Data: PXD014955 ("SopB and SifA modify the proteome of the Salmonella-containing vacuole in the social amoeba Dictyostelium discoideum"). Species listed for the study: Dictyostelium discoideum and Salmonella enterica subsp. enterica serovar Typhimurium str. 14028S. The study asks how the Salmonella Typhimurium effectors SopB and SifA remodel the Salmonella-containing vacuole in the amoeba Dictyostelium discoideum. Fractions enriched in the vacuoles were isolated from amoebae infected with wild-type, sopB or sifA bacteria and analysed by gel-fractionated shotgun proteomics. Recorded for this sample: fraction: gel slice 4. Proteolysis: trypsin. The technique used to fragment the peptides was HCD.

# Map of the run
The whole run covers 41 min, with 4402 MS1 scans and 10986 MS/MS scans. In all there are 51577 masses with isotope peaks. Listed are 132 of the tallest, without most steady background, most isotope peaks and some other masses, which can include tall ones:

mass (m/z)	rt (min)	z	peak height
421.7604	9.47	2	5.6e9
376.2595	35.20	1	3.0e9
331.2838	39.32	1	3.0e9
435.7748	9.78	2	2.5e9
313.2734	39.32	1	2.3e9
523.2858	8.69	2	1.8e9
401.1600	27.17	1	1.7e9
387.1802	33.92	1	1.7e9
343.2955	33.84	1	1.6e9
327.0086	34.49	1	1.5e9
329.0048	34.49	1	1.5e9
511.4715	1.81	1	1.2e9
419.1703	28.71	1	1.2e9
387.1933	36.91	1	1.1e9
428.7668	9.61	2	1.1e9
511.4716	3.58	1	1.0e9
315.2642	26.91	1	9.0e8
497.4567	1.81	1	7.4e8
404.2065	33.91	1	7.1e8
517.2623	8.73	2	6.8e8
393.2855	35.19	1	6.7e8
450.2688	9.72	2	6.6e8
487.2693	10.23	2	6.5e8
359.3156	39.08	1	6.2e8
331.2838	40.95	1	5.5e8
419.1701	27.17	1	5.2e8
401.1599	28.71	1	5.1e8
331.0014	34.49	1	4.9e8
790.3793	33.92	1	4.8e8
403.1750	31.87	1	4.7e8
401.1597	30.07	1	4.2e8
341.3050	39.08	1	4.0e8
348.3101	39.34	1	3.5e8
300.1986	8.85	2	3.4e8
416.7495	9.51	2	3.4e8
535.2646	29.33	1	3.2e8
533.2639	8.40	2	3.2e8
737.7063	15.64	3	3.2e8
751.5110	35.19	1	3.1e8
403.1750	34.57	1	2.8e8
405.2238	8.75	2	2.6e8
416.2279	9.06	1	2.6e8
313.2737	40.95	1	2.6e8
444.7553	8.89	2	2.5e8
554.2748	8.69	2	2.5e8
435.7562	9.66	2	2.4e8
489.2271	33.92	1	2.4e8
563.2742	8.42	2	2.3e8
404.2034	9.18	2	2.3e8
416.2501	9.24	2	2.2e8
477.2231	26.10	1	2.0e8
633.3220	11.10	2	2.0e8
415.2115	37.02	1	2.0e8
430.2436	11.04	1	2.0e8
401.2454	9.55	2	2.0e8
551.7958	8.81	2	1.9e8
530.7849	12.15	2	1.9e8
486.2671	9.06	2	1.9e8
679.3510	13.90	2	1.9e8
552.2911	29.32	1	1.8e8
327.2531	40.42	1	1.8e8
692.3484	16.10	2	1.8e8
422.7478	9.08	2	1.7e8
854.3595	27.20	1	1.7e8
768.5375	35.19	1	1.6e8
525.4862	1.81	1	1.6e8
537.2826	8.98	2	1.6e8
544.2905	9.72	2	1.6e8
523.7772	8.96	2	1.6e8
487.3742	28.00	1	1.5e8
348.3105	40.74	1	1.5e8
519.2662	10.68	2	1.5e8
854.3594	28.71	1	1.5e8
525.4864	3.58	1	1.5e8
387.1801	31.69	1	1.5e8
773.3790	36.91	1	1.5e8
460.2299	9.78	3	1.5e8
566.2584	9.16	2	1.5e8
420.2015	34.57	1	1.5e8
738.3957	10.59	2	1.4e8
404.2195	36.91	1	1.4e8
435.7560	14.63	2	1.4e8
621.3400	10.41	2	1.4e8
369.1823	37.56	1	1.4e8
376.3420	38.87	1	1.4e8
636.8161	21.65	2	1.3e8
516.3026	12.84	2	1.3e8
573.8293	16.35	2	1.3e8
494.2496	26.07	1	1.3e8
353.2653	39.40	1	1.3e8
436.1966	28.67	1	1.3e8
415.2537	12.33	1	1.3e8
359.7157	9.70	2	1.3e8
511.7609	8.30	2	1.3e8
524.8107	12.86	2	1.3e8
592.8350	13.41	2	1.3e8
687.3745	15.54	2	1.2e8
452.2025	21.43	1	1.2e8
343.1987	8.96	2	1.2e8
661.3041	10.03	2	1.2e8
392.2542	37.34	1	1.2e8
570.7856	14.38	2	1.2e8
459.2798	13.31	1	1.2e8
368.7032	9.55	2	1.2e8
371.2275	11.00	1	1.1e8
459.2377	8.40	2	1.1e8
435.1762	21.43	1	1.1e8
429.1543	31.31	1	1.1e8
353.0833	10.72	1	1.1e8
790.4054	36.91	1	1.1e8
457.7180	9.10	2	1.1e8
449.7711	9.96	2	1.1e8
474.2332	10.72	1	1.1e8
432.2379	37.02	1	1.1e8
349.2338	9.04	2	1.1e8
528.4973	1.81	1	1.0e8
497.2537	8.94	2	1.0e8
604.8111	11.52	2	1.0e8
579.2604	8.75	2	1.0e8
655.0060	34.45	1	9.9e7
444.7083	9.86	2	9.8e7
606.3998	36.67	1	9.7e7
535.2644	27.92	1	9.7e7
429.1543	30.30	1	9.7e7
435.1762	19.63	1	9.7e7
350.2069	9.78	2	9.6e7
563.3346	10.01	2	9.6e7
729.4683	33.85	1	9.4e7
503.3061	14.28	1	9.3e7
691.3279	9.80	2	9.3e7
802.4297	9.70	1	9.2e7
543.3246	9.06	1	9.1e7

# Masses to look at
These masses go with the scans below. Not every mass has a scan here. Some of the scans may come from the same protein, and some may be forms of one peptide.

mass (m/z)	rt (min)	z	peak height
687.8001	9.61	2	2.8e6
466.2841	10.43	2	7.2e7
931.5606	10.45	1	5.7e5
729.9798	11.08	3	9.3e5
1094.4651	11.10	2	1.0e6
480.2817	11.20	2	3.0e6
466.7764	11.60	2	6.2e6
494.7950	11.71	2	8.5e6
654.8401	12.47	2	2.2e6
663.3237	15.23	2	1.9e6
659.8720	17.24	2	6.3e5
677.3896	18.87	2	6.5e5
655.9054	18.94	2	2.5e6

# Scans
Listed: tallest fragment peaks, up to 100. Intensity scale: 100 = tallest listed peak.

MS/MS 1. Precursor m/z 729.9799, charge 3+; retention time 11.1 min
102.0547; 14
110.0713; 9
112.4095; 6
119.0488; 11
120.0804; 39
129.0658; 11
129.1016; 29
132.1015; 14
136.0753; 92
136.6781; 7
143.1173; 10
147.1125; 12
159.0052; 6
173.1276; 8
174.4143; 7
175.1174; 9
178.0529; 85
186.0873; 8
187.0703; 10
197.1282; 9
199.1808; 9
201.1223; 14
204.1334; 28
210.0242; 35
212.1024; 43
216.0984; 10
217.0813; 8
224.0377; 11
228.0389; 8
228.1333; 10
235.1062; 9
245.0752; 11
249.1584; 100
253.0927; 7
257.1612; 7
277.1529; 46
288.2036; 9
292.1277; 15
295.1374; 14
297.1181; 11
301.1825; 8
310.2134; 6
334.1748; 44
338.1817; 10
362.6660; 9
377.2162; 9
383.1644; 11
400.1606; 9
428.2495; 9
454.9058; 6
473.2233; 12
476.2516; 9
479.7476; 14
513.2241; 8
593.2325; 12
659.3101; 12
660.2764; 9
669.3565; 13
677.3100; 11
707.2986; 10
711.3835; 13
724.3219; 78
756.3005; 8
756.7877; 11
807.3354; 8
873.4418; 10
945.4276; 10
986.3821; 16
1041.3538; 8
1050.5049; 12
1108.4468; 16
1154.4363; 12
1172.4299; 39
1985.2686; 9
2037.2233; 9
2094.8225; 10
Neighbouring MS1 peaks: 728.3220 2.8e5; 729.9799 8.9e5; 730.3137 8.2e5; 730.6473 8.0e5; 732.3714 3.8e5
Proposed peptide: LYGAAGGSPNGAGEDM(+15.99)PNHDEL
Reliability: 90%
Interpreted peaks: y1 (132.1015), y4 (513.2241), y6 (724.3219), y6++ (362.6660), y8 (986.3821), y10 (1172.4299), y14++ (756.3005), b2 (277.1529), b3 (334.1748), b5 (476.2516), b8 (677.3100), b11 (945.4276), y6-NH3 (707.2986), y10-CH4SO (1108.4468), y10-H2O (1154.4363), b8-H2O (659.3101), a2 (249.1584), AGG internal (186.0873), YGA internal (292.1277), imm(E) (102.0547), imm(H) (110.0713), imm(Y) (136.0753)

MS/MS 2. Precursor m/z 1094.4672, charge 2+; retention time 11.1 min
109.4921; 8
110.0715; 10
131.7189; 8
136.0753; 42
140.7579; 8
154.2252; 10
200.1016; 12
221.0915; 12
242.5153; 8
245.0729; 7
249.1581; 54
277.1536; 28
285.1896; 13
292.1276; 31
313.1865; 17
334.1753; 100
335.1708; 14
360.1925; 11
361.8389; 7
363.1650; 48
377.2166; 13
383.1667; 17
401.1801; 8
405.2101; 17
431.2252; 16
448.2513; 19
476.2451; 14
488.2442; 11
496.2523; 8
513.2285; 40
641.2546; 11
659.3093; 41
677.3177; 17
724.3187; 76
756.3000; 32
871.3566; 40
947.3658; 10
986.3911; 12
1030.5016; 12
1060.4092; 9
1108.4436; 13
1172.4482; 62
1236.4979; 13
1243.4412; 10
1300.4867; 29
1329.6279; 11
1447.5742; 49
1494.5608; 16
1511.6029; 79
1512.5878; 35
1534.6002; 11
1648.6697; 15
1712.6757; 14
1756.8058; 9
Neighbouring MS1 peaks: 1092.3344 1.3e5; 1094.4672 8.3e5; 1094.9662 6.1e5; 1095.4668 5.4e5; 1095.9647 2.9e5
The same neutral mass as scan 1, in a different charge state and at about the same time. The peaks in common include scan 1's b3, b5, b8, y4, y6, y8, y10 and y14++.
Proposed peptide: LYGAAGGSPNGAGEDM(+15.99)PNHDEL
Reliability: 99%
Interpreted peaks: y4 (513.2285), y6 (724.3187), y7 (871.3566), y8 (986.3911), y10 (1172.4482), y12 (1300.4867), y14 (1511.6029), y14++ (756.3000), y17 (1712.6757), b2 (277.1536), b3 (334.1753), b4 (405.2101), b5 (476.2451), b8 (677.3177), y10-CH4SO (1108.4436), y14-NH3 (1494.5608), y17-CH4SO (1648.6697), b8-H2O (659.3093), b16-NH3 (1447.5742), a2 (249.1581), a4 (377.2166), a5 (448.2513), GAA internal (200.1016), YG internal (221.0915), YGA internal (292.1276), YGAA internal (363.1650), imm(H) (110.0715), imm(Y) (136.0753)

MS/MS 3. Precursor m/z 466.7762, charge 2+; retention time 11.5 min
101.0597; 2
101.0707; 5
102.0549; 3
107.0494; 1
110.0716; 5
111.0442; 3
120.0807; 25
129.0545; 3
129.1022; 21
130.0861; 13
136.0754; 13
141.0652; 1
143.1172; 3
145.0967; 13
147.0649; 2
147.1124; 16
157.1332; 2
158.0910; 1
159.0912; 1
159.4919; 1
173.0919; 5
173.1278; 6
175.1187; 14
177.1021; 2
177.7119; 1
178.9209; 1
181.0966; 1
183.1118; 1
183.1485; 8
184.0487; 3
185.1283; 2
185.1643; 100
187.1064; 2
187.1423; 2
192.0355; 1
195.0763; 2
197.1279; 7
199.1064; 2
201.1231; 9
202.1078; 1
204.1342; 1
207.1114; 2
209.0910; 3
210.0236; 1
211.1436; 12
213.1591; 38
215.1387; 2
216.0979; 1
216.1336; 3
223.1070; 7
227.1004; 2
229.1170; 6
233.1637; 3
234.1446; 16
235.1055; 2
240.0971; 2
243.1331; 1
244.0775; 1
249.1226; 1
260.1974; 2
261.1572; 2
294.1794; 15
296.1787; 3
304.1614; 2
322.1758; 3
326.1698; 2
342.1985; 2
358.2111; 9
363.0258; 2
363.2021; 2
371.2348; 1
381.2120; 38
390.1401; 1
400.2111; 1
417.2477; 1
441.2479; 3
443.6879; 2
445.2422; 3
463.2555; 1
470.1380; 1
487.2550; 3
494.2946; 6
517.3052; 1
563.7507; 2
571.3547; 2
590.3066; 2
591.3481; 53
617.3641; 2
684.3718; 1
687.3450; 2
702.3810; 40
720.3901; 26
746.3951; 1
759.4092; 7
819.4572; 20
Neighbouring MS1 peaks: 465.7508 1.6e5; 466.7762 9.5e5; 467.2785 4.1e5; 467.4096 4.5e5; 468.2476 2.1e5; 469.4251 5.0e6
Proposed peptide: IVQ(+0.98)PIFSK
Reliability: 99%
Interpreted peaks: y1 (147.1124), y2 (234.1446), y3 (381.2120), y4 (494.2946), y5 (591.3481), y5++ (296.1787), y6 (720.3901), y7 (819.4572), b2 (213.1591), b3 (342.1985), y1-H2O (129.1022), y1-NH3 (130.0861), y2-H2O (216.1336), y3-H2O (363.2021), y6-H2O (702.3810), a2 (185.1643), PI-CO internal (183.1485), Q(+0.98)P-CO internal (199.1064), VQ(+0.98)-CO internal (201.1231), FS-CO internal (207.1114), PI internal (211.1436), Q(+0.98)P internal (227.1004), VQ(+0.98) internal (229.1170), IF-CO internal (233.1637), FS internal (235.1055), IF internal (261.1572), VQ(+0.98)P internal (326.1698), PIF internal (358.2111), PIFS internal (445.2422), Q(+0.98)PIF internal (487.2550), imm(F) (120.0807)

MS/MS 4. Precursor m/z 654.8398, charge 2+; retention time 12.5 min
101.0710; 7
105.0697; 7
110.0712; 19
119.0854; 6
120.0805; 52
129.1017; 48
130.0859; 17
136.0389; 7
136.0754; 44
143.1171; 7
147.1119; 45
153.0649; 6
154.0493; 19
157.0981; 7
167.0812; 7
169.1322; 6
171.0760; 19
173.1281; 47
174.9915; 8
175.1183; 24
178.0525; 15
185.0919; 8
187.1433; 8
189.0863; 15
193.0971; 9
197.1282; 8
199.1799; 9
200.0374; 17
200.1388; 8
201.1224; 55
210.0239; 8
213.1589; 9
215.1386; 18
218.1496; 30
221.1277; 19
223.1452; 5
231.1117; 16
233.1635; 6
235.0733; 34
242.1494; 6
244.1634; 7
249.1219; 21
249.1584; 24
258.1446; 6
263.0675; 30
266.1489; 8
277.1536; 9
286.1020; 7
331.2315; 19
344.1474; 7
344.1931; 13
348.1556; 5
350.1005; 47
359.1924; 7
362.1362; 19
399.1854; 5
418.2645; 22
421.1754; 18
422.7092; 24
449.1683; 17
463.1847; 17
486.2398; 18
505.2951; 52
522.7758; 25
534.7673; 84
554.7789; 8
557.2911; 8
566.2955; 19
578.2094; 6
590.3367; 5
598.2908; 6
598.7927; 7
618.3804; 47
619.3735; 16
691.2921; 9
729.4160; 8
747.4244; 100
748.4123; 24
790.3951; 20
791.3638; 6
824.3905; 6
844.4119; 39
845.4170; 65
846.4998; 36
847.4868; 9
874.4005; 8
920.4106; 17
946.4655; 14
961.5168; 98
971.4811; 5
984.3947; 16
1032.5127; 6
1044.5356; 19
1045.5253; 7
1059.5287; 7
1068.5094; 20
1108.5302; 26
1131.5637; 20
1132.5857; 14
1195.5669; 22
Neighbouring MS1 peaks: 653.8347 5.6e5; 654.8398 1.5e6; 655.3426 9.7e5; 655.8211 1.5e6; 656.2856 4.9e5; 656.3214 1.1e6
Proposed peptide: ISM(+15.99)DVEISSLAK
Reliability: 99%
Interpreted peaks: y1 (147.1119), y2 (218.1496), y3 (331.2315), y4 (418.2645), y5 (505.2951), y6 (618.3804), y7 (747.4244), y8 (846.4998), y9 (961.5168), y10++ (554.7789), y11 (1195.5669), y11++ (598.2908), b2 (201.1224), b3 (348.1556), b4 (463.1847), b6 (691.2921), y1-H2O (129.1017), y1-NH3 (130.0859), y2-H2O (200.1388), y7-H2O (729.4160), y10-CH4SO++ (522.7758), y11-CH4SO++ (566.2955), b4-CH4SO (399.1854), a2 (173.1281), SM(+15.99)D internal (350.1005), SSLA internal (359.1924), M(+15.99)DV internal (362.1362), SM(+15.99)DV internal (449.1683), y11++ M+1 (598.7927)

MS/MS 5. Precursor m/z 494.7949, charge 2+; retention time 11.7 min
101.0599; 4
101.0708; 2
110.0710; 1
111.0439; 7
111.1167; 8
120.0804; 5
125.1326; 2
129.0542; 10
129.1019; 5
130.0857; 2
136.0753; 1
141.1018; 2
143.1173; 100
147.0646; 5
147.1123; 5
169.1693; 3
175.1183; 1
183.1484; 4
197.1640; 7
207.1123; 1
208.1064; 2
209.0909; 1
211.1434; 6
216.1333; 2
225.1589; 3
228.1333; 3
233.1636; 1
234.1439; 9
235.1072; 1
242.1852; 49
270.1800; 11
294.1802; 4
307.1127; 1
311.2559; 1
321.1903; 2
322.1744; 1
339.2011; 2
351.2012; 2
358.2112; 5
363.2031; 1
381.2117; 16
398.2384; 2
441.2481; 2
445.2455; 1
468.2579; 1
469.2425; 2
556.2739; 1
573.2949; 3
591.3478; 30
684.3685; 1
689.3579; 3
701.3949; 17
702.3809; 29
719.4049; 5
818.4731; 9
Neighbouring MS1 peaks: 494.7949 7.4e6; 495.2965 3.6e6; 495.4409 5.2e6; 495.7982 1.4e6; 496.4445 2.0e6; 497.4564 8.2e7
Compared with scan 3, this peptide measures about 56.04 Da heavier. Shared peaks include scan 3's y1, y2, y3 and y5. Moved by the same mass: scan 3's b3 to 398.2384.
Proposed peptide: (+57.02)-IVQPIFSK
Reliability: 90%
Interpreted peaks: y1 (147.1123), y2 (234.1439), y3 (381.2117), y5 (591.3478), y6 (719.4049), y7 (818.4731), b2 (270.1800), b3 (398.2384), y1-H2O (129.1019), y1-NH3 (130.0857), y2-H2O (216.1333), y3-H2O (363.2031), y6-H2O (701.3949), y6-NH3 (702.3809), y6-H2O++ (351.2012), a1 (143.1173), a2 (242.1852), PI-CO internal (183.1484), FS-CO internal (207.1123), PI internal (211.1434), VQ internal (228.1333), FS internal (235.1072), QPI internal (339.2011), PIF internal (358.2112), PIFS internal (445.2455), imm(Q) (101.0708), imm(F) (120.0804)

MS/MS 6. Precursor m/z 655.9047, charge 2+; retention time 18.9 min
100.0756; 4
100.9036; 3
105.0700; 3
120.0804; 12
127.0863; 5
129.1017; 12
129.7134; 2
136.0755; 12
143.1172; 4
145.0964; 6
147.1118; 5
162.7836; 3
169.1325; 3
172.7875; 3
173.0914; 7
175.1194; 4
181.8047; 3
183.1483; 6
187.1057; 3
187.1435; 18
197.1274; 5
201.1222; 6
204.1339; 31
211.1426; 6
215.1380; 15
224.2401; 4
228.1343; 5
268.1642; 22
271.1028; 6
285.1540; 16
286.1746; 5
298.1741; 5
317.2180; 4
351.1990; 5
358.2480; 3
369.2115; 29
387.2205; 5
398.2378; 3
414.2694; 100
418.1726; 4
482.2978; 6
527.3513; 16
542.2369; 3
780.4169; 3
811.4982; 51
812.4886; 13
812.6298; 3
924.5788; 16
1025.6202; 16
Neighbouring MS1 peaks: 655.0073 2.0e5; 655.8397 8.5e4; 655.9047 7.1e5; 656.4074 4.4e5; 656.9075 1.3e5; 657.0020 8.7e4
Proposed peptide: ATLTIGNILPIGK
Reliability: 99%
Interpreted peaks: y1 (147.1118), y2 (204.1339), y3 (317.2180), y4 (414.2694), y5 (527.3513), y8 (811.4982), y9 (924.5788), y10 (1025.6202), b2 (173.0914), b3 (286.1746), b4 (387.2205), y1-H2O (129.1017), y2-NH3 (187.1057), b3-H2O (268.1642), b4-H2O (369.2115), b5-H2O (482.2978), a2 (145.0964), LP-CO internal (183.1483), TL-CO internal (187.1435), TL-H2O internal (197.1274), LP internal (211.1426), TL internal (215.1380), NI internal (228.1343), IGN internal (285.1540), IGNI internal (398.2378)

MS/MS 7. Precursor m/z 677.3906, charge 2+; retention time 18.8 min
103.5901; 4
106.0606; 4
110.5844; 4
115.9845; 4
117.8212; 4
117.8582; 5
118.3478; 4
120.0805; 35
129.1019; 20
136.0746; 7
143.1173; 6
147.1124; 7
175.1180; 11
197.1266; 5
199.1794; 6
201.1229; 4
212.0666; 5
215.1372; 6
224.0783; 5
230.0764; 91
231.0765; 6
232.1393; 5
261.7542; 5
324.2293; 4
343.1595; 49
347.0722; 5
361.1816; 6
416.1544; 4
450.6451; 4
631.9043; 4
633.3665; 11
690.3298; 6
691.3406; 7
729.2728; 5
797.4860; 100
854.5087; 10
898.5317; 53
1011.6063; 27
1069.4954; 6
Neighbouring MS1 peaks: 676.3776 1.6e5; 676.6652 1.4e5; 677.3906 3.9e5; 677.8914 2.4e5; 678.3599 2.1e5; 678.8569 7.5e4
Proposed peptide: DNLLTPIIIEGR
Reliability: 99%
Interpreted peaks: y1 (175.1180), y2 (232.1393), y3 (361.1816), y7 (797.4860), y8 (898.5317), y9 (1011.6063), b2 (230.0764), b3 (343.1595), b2-H2O (212.0666), LT-H2O internal (197.1266), LT internal (215.1372), PII internal (324.2293)

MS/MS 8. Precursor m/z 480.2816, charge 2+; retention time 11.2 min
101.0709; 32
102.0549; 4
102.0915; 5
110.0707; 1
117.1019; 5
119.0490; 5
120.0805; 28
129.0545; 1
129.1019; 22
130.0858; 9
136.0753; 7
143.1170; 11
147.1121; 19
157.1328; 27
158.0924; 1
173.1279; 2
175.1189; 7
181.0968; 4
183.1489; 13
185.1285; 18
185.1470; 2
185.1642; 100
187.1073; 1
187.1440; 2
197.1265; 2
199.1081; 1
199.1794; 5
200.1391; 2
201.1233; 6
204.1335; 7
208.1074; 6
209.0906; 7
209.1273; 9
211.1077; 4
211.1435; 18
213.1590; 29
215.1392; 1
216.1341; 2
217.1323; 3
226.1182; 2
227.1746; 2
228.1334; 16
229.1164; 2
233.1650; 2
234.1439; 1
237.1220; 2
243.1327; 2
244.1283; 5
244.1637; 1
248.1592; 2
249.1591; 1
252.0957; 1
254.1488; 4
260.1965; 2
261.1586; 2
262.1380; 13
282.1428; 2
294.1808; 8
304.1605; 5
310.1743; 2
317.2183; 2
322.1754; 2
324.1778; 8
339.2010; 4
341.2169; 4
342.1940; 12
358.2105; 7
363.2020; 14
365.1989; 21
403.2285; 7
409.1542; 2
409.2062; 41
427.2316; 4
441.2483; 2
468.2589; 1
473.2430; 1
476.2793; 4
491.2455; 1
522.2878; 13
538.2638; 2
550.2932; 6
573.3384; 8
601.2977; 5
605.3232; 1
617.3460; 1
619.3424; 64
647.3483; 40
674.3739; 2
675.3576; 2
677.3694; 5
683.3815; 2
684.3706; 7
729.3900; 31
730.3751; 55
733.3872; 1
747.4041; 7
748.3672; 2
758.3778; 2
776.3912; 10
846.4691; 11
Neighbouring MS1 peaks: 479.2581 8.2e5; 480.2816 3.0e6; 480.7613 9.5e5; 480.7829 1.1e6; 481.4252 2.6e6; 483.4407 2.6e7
Against scan 3, the neutral mass is about 27.01 Da heavier. The peaks in common include scan 3's b2 and y1. Shifted by that mass: that scan's y6 to 747.4041, y7 to 846.4691.
Proposed peptide: IVQPIFS(+27.99)K
Reliability: 90%
Interpreted peaks: y1 (147.1121), y2 (262.1380), y3 (409.2062), y4 (522.2878), y5 (619.3424), y5++ (310.1743), y6 (747.4041), y7 (846.4691), b2 (213.1590), b3 (341.2169), y1-H2O (129.1019), y1-NH3 (130.0858), y2-H2O (244.1283), y6-H2O (729.3900), y6-NH3 (730.3751), y6-H2O++ (365.1989), a2 (185.1642), PI-CO internal (183.1489), VQ-CO internal (200.1391), PI internal (211.1435), QP internal (226.1182), VQ internal (228.1334), IF-CO internal (233.1650), IF internal (261.1586), QPI internal (339.2010), PIF internal (358.2105), imm(Q) (101.0709), imm(F) (120.0805)

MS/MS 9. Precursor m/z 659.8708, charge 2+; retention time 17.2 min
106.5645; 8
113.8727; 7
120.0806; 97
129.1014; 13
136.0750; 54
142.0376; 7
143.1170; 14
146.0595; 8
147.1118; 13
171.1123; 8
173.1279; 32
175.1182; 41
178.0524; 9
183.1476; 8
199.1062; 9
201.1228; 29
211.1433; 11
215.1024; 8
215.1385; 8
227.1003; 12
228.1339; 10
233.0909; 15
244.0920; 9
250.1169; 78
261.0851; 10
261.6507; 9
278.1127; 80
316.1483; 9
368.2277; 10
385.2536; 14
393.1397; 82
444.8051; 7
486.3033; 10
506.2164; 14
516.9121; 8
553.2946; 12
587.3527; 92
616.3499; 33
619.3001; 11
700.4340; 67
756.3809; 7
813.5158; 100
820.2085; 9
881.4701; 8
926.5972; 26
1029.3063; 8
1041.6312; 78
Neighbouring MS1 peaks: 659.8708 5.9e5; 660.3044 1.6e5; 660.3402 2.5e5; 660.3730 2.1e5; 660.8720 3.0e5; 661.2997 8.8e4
Proposed peptide: NYDILITTPLR
Reliability: 99%
Interpreted peaks: y1 (175.1182), y3 (385.2536), y4 (486.3033), y5 (587.3527), y6 (700.4340), y7 (813.5158), y8 (926.5972), y9 (1041.6312), b2 (278.1127), b3 (393.1397), b4 (506.2164), b5 (619.3001), y3-NH3 (368.2277), b2-NH3 (261.0851), a2 (250.1169), TP-CO internal (171.1123), PL-CO internal (183.1476), TP internal (199.1062), PL internal (211.1433), IT internal (215.1385), imm(Y) (136.0750)

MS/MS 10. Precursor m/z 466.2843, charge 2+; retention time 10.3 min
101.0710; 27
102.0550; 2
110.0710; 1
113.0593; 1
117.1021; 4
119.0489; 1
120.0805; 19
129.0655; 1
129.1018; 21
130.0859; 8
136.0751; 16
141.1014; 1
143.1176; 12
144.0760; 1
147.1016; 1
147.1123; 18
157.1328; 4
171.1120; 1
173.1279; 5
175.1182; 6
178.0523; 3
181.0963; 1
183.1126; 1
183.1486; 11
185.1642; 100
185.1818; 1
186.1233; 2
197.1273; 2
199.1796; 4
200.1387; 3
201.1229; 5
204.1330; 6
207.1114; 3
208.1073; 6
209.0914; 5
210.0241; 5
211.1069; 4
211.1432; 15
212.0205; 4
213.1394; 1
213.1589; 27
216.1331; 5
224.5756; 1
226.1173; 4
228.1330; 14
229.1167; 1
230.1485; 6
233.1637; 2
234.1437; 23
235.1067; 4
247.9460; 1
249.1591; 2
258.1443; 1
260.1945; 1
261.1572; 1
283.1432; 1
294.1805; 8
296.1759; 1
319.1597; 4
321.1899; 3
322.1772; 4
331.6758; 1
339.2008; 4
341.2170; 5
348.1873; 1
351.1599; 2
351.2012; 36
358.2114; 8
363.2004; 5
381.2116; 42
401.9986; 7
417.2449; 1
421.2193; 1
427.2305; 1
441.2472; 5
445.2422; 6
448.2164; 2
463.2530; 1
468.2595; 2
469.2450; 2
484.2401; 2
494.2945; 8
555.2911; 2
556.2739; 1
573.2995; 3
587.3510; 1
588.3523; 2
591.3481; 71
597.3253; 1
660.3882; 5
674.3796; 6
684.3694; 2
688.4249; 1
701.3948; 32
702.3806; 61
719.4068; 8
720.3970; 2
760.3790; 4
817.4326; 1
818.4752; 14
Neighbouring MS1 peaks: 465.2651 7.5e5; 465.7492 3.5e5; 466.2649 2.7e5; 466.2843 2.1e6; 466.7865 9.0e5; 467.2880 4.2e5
Compared with scan 5, the neutral mass is about 57.02 Da lighter. The peaks in common include that scan's y1, y2, y3, y5, y6 and y7. Moved by the same mass: scan 5's b2 to 213.1589, b3 to 341.2170.
Proposed peptide: IVQPIFSK
Reliability: 99%
Interpreted peaks: y1 (147.1123), y2 (234.1437), y3 (381.2116), y4 (494.2945), y5 (591.3481), y5++ (296.1759), y6 (719.4068), y7 (818.4752), b2 (213.1589), b3 (341.2170), y1-H2O (129.1018), y1-NH3 (130.0859), y2-H2O (216.1331), y3-H2O (363.2004), y6-H2O (701.3948), y6-NH3 (702.3806), y6-H2O++ (351.2012), a2 (185.1642), PI-CO internal (183.1486), VQ-CO internal (200.1387), FS-CO internal (207.1114), PI internal (211.1432), QP internal (226.1173), VQ internal (228.1330), IF-CO internal (233.1637), FS internal (235.1067), IF internal (261.1572), QPI internal (339.2008), IFS internal (348.1873), PIF internal (358.2114), PIFS internal (445.2422), imm(Q) (101.0710), imm(F) (120.0805)

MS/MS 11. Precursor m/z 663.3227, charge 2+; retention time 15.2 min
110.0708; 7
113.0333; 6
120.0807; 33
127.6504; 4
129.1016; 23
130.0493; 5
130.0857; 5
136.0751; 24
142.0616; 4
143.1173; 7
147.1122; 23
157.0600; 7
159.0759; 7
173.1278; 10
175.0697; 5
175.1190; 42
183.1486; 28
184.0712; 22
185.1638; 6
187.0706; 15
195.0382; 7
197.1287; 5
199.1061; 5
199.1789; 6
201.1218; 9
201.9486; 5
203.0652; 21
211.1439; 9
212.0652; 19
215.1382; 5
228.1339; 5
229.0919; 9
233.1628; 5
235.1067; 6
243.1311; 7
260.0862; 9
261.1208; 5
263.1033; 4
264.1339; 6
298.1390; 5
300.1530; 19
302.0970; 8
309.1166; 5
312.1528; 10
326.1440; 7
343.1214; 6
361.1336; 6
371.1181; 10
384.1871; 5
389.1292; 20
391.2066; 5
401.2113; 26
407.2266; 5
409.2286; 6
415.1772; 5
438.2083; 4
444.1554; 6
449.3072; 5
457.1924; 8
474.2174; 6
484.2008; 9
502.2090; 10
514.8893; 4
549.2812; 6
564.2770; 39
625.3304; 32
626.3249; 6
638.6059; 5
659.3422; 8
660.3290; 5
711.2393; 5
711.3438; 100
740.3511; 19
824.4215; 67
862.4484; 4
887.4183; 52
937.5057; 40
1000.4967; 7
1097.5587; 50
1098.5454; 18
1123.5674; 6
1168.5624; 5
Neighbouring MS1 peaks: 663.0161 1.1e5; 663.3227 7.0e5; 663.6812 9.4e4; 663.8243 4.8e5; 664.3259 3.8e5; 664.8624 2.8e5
Proposed peptide: SDGELIFYPER
Reliability: 99%
Interpreted peaks: y1 (175.1190), y3 (401.2113), y4 (564.2770), y5 (711.3438), y6 (824.4215), y7 (937.5057), y9 (1123.5674), b2 (203.0652), b3 (260.0862), b4 (389.1292), b5 (502.2090), y3-NH3 (384.1871), b4-H2O (371.1181), b5-H2O (484.2008), a2 (175.0697), a4 (361.1336), a5 (474.2174), GE-CO internal (159.0759), GE internal (187.0706), EL-CO internal (215.1382), EL internal (243.1311), YP internal (261.1208), GEL internal (300.1530), DGE internal (302.0970), DGEL internal (415.1772), imm(F) (120.0807), imm(Y) (136.0751)

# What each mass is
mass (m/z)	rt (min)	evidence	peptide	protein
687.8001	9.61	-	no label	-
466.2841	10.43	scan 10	IVQPIFSK	bip2
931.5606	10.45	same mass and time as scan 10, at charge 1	IVQPIFSK	bip2
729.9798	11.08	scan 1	LYGAAGGSPNGAGEDM(+15.99)PNHDEL	bip2
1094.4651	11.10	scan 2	LYGAAGGSPNGAGEDM(+15.99)PNHDEL	bip2
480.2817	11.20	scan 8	IVQPIFS(+27.99)K	bip2
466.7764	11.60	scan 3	IVQ(+0.98)PIFSK	bip2
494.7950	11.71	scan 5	(+57.02)-IVQPIFSK	bip2
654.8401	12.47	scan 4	ISM(+15.99)DVEISSLAK	Purple acid phosphatase N-terminal domain-containing protein (Q86IH2)
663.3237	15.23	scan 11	SDGELIFYPER	Purple acid phosphatase N-terminal domain-containing protein (Q86IH2)
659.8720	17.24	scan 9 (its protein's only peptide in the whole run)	NYDILITTPLR	ddx52 (rests on one peptide)
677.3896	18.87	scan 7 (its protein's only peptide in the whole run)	DNLLTPIIIEGR	dagA (rests on one peptide)
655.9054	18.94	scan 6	ATLTIGNILPIGK	rpl8

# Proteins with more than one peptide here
- Scans 1, 2, 3, 5, 8 and 10: 2 peptides of Luminal-binding protein 2 (bip2, Q8T869). These scans cover residues 629-658 of its 658 residues.
- Scans 4 and 11: 2 peptides of Purple acid phosphatase N-terminal domain-containing protein (DDB_G0272965, Q86IH2). These scans cover residues 285-295 and 475-486 of its 588 residues.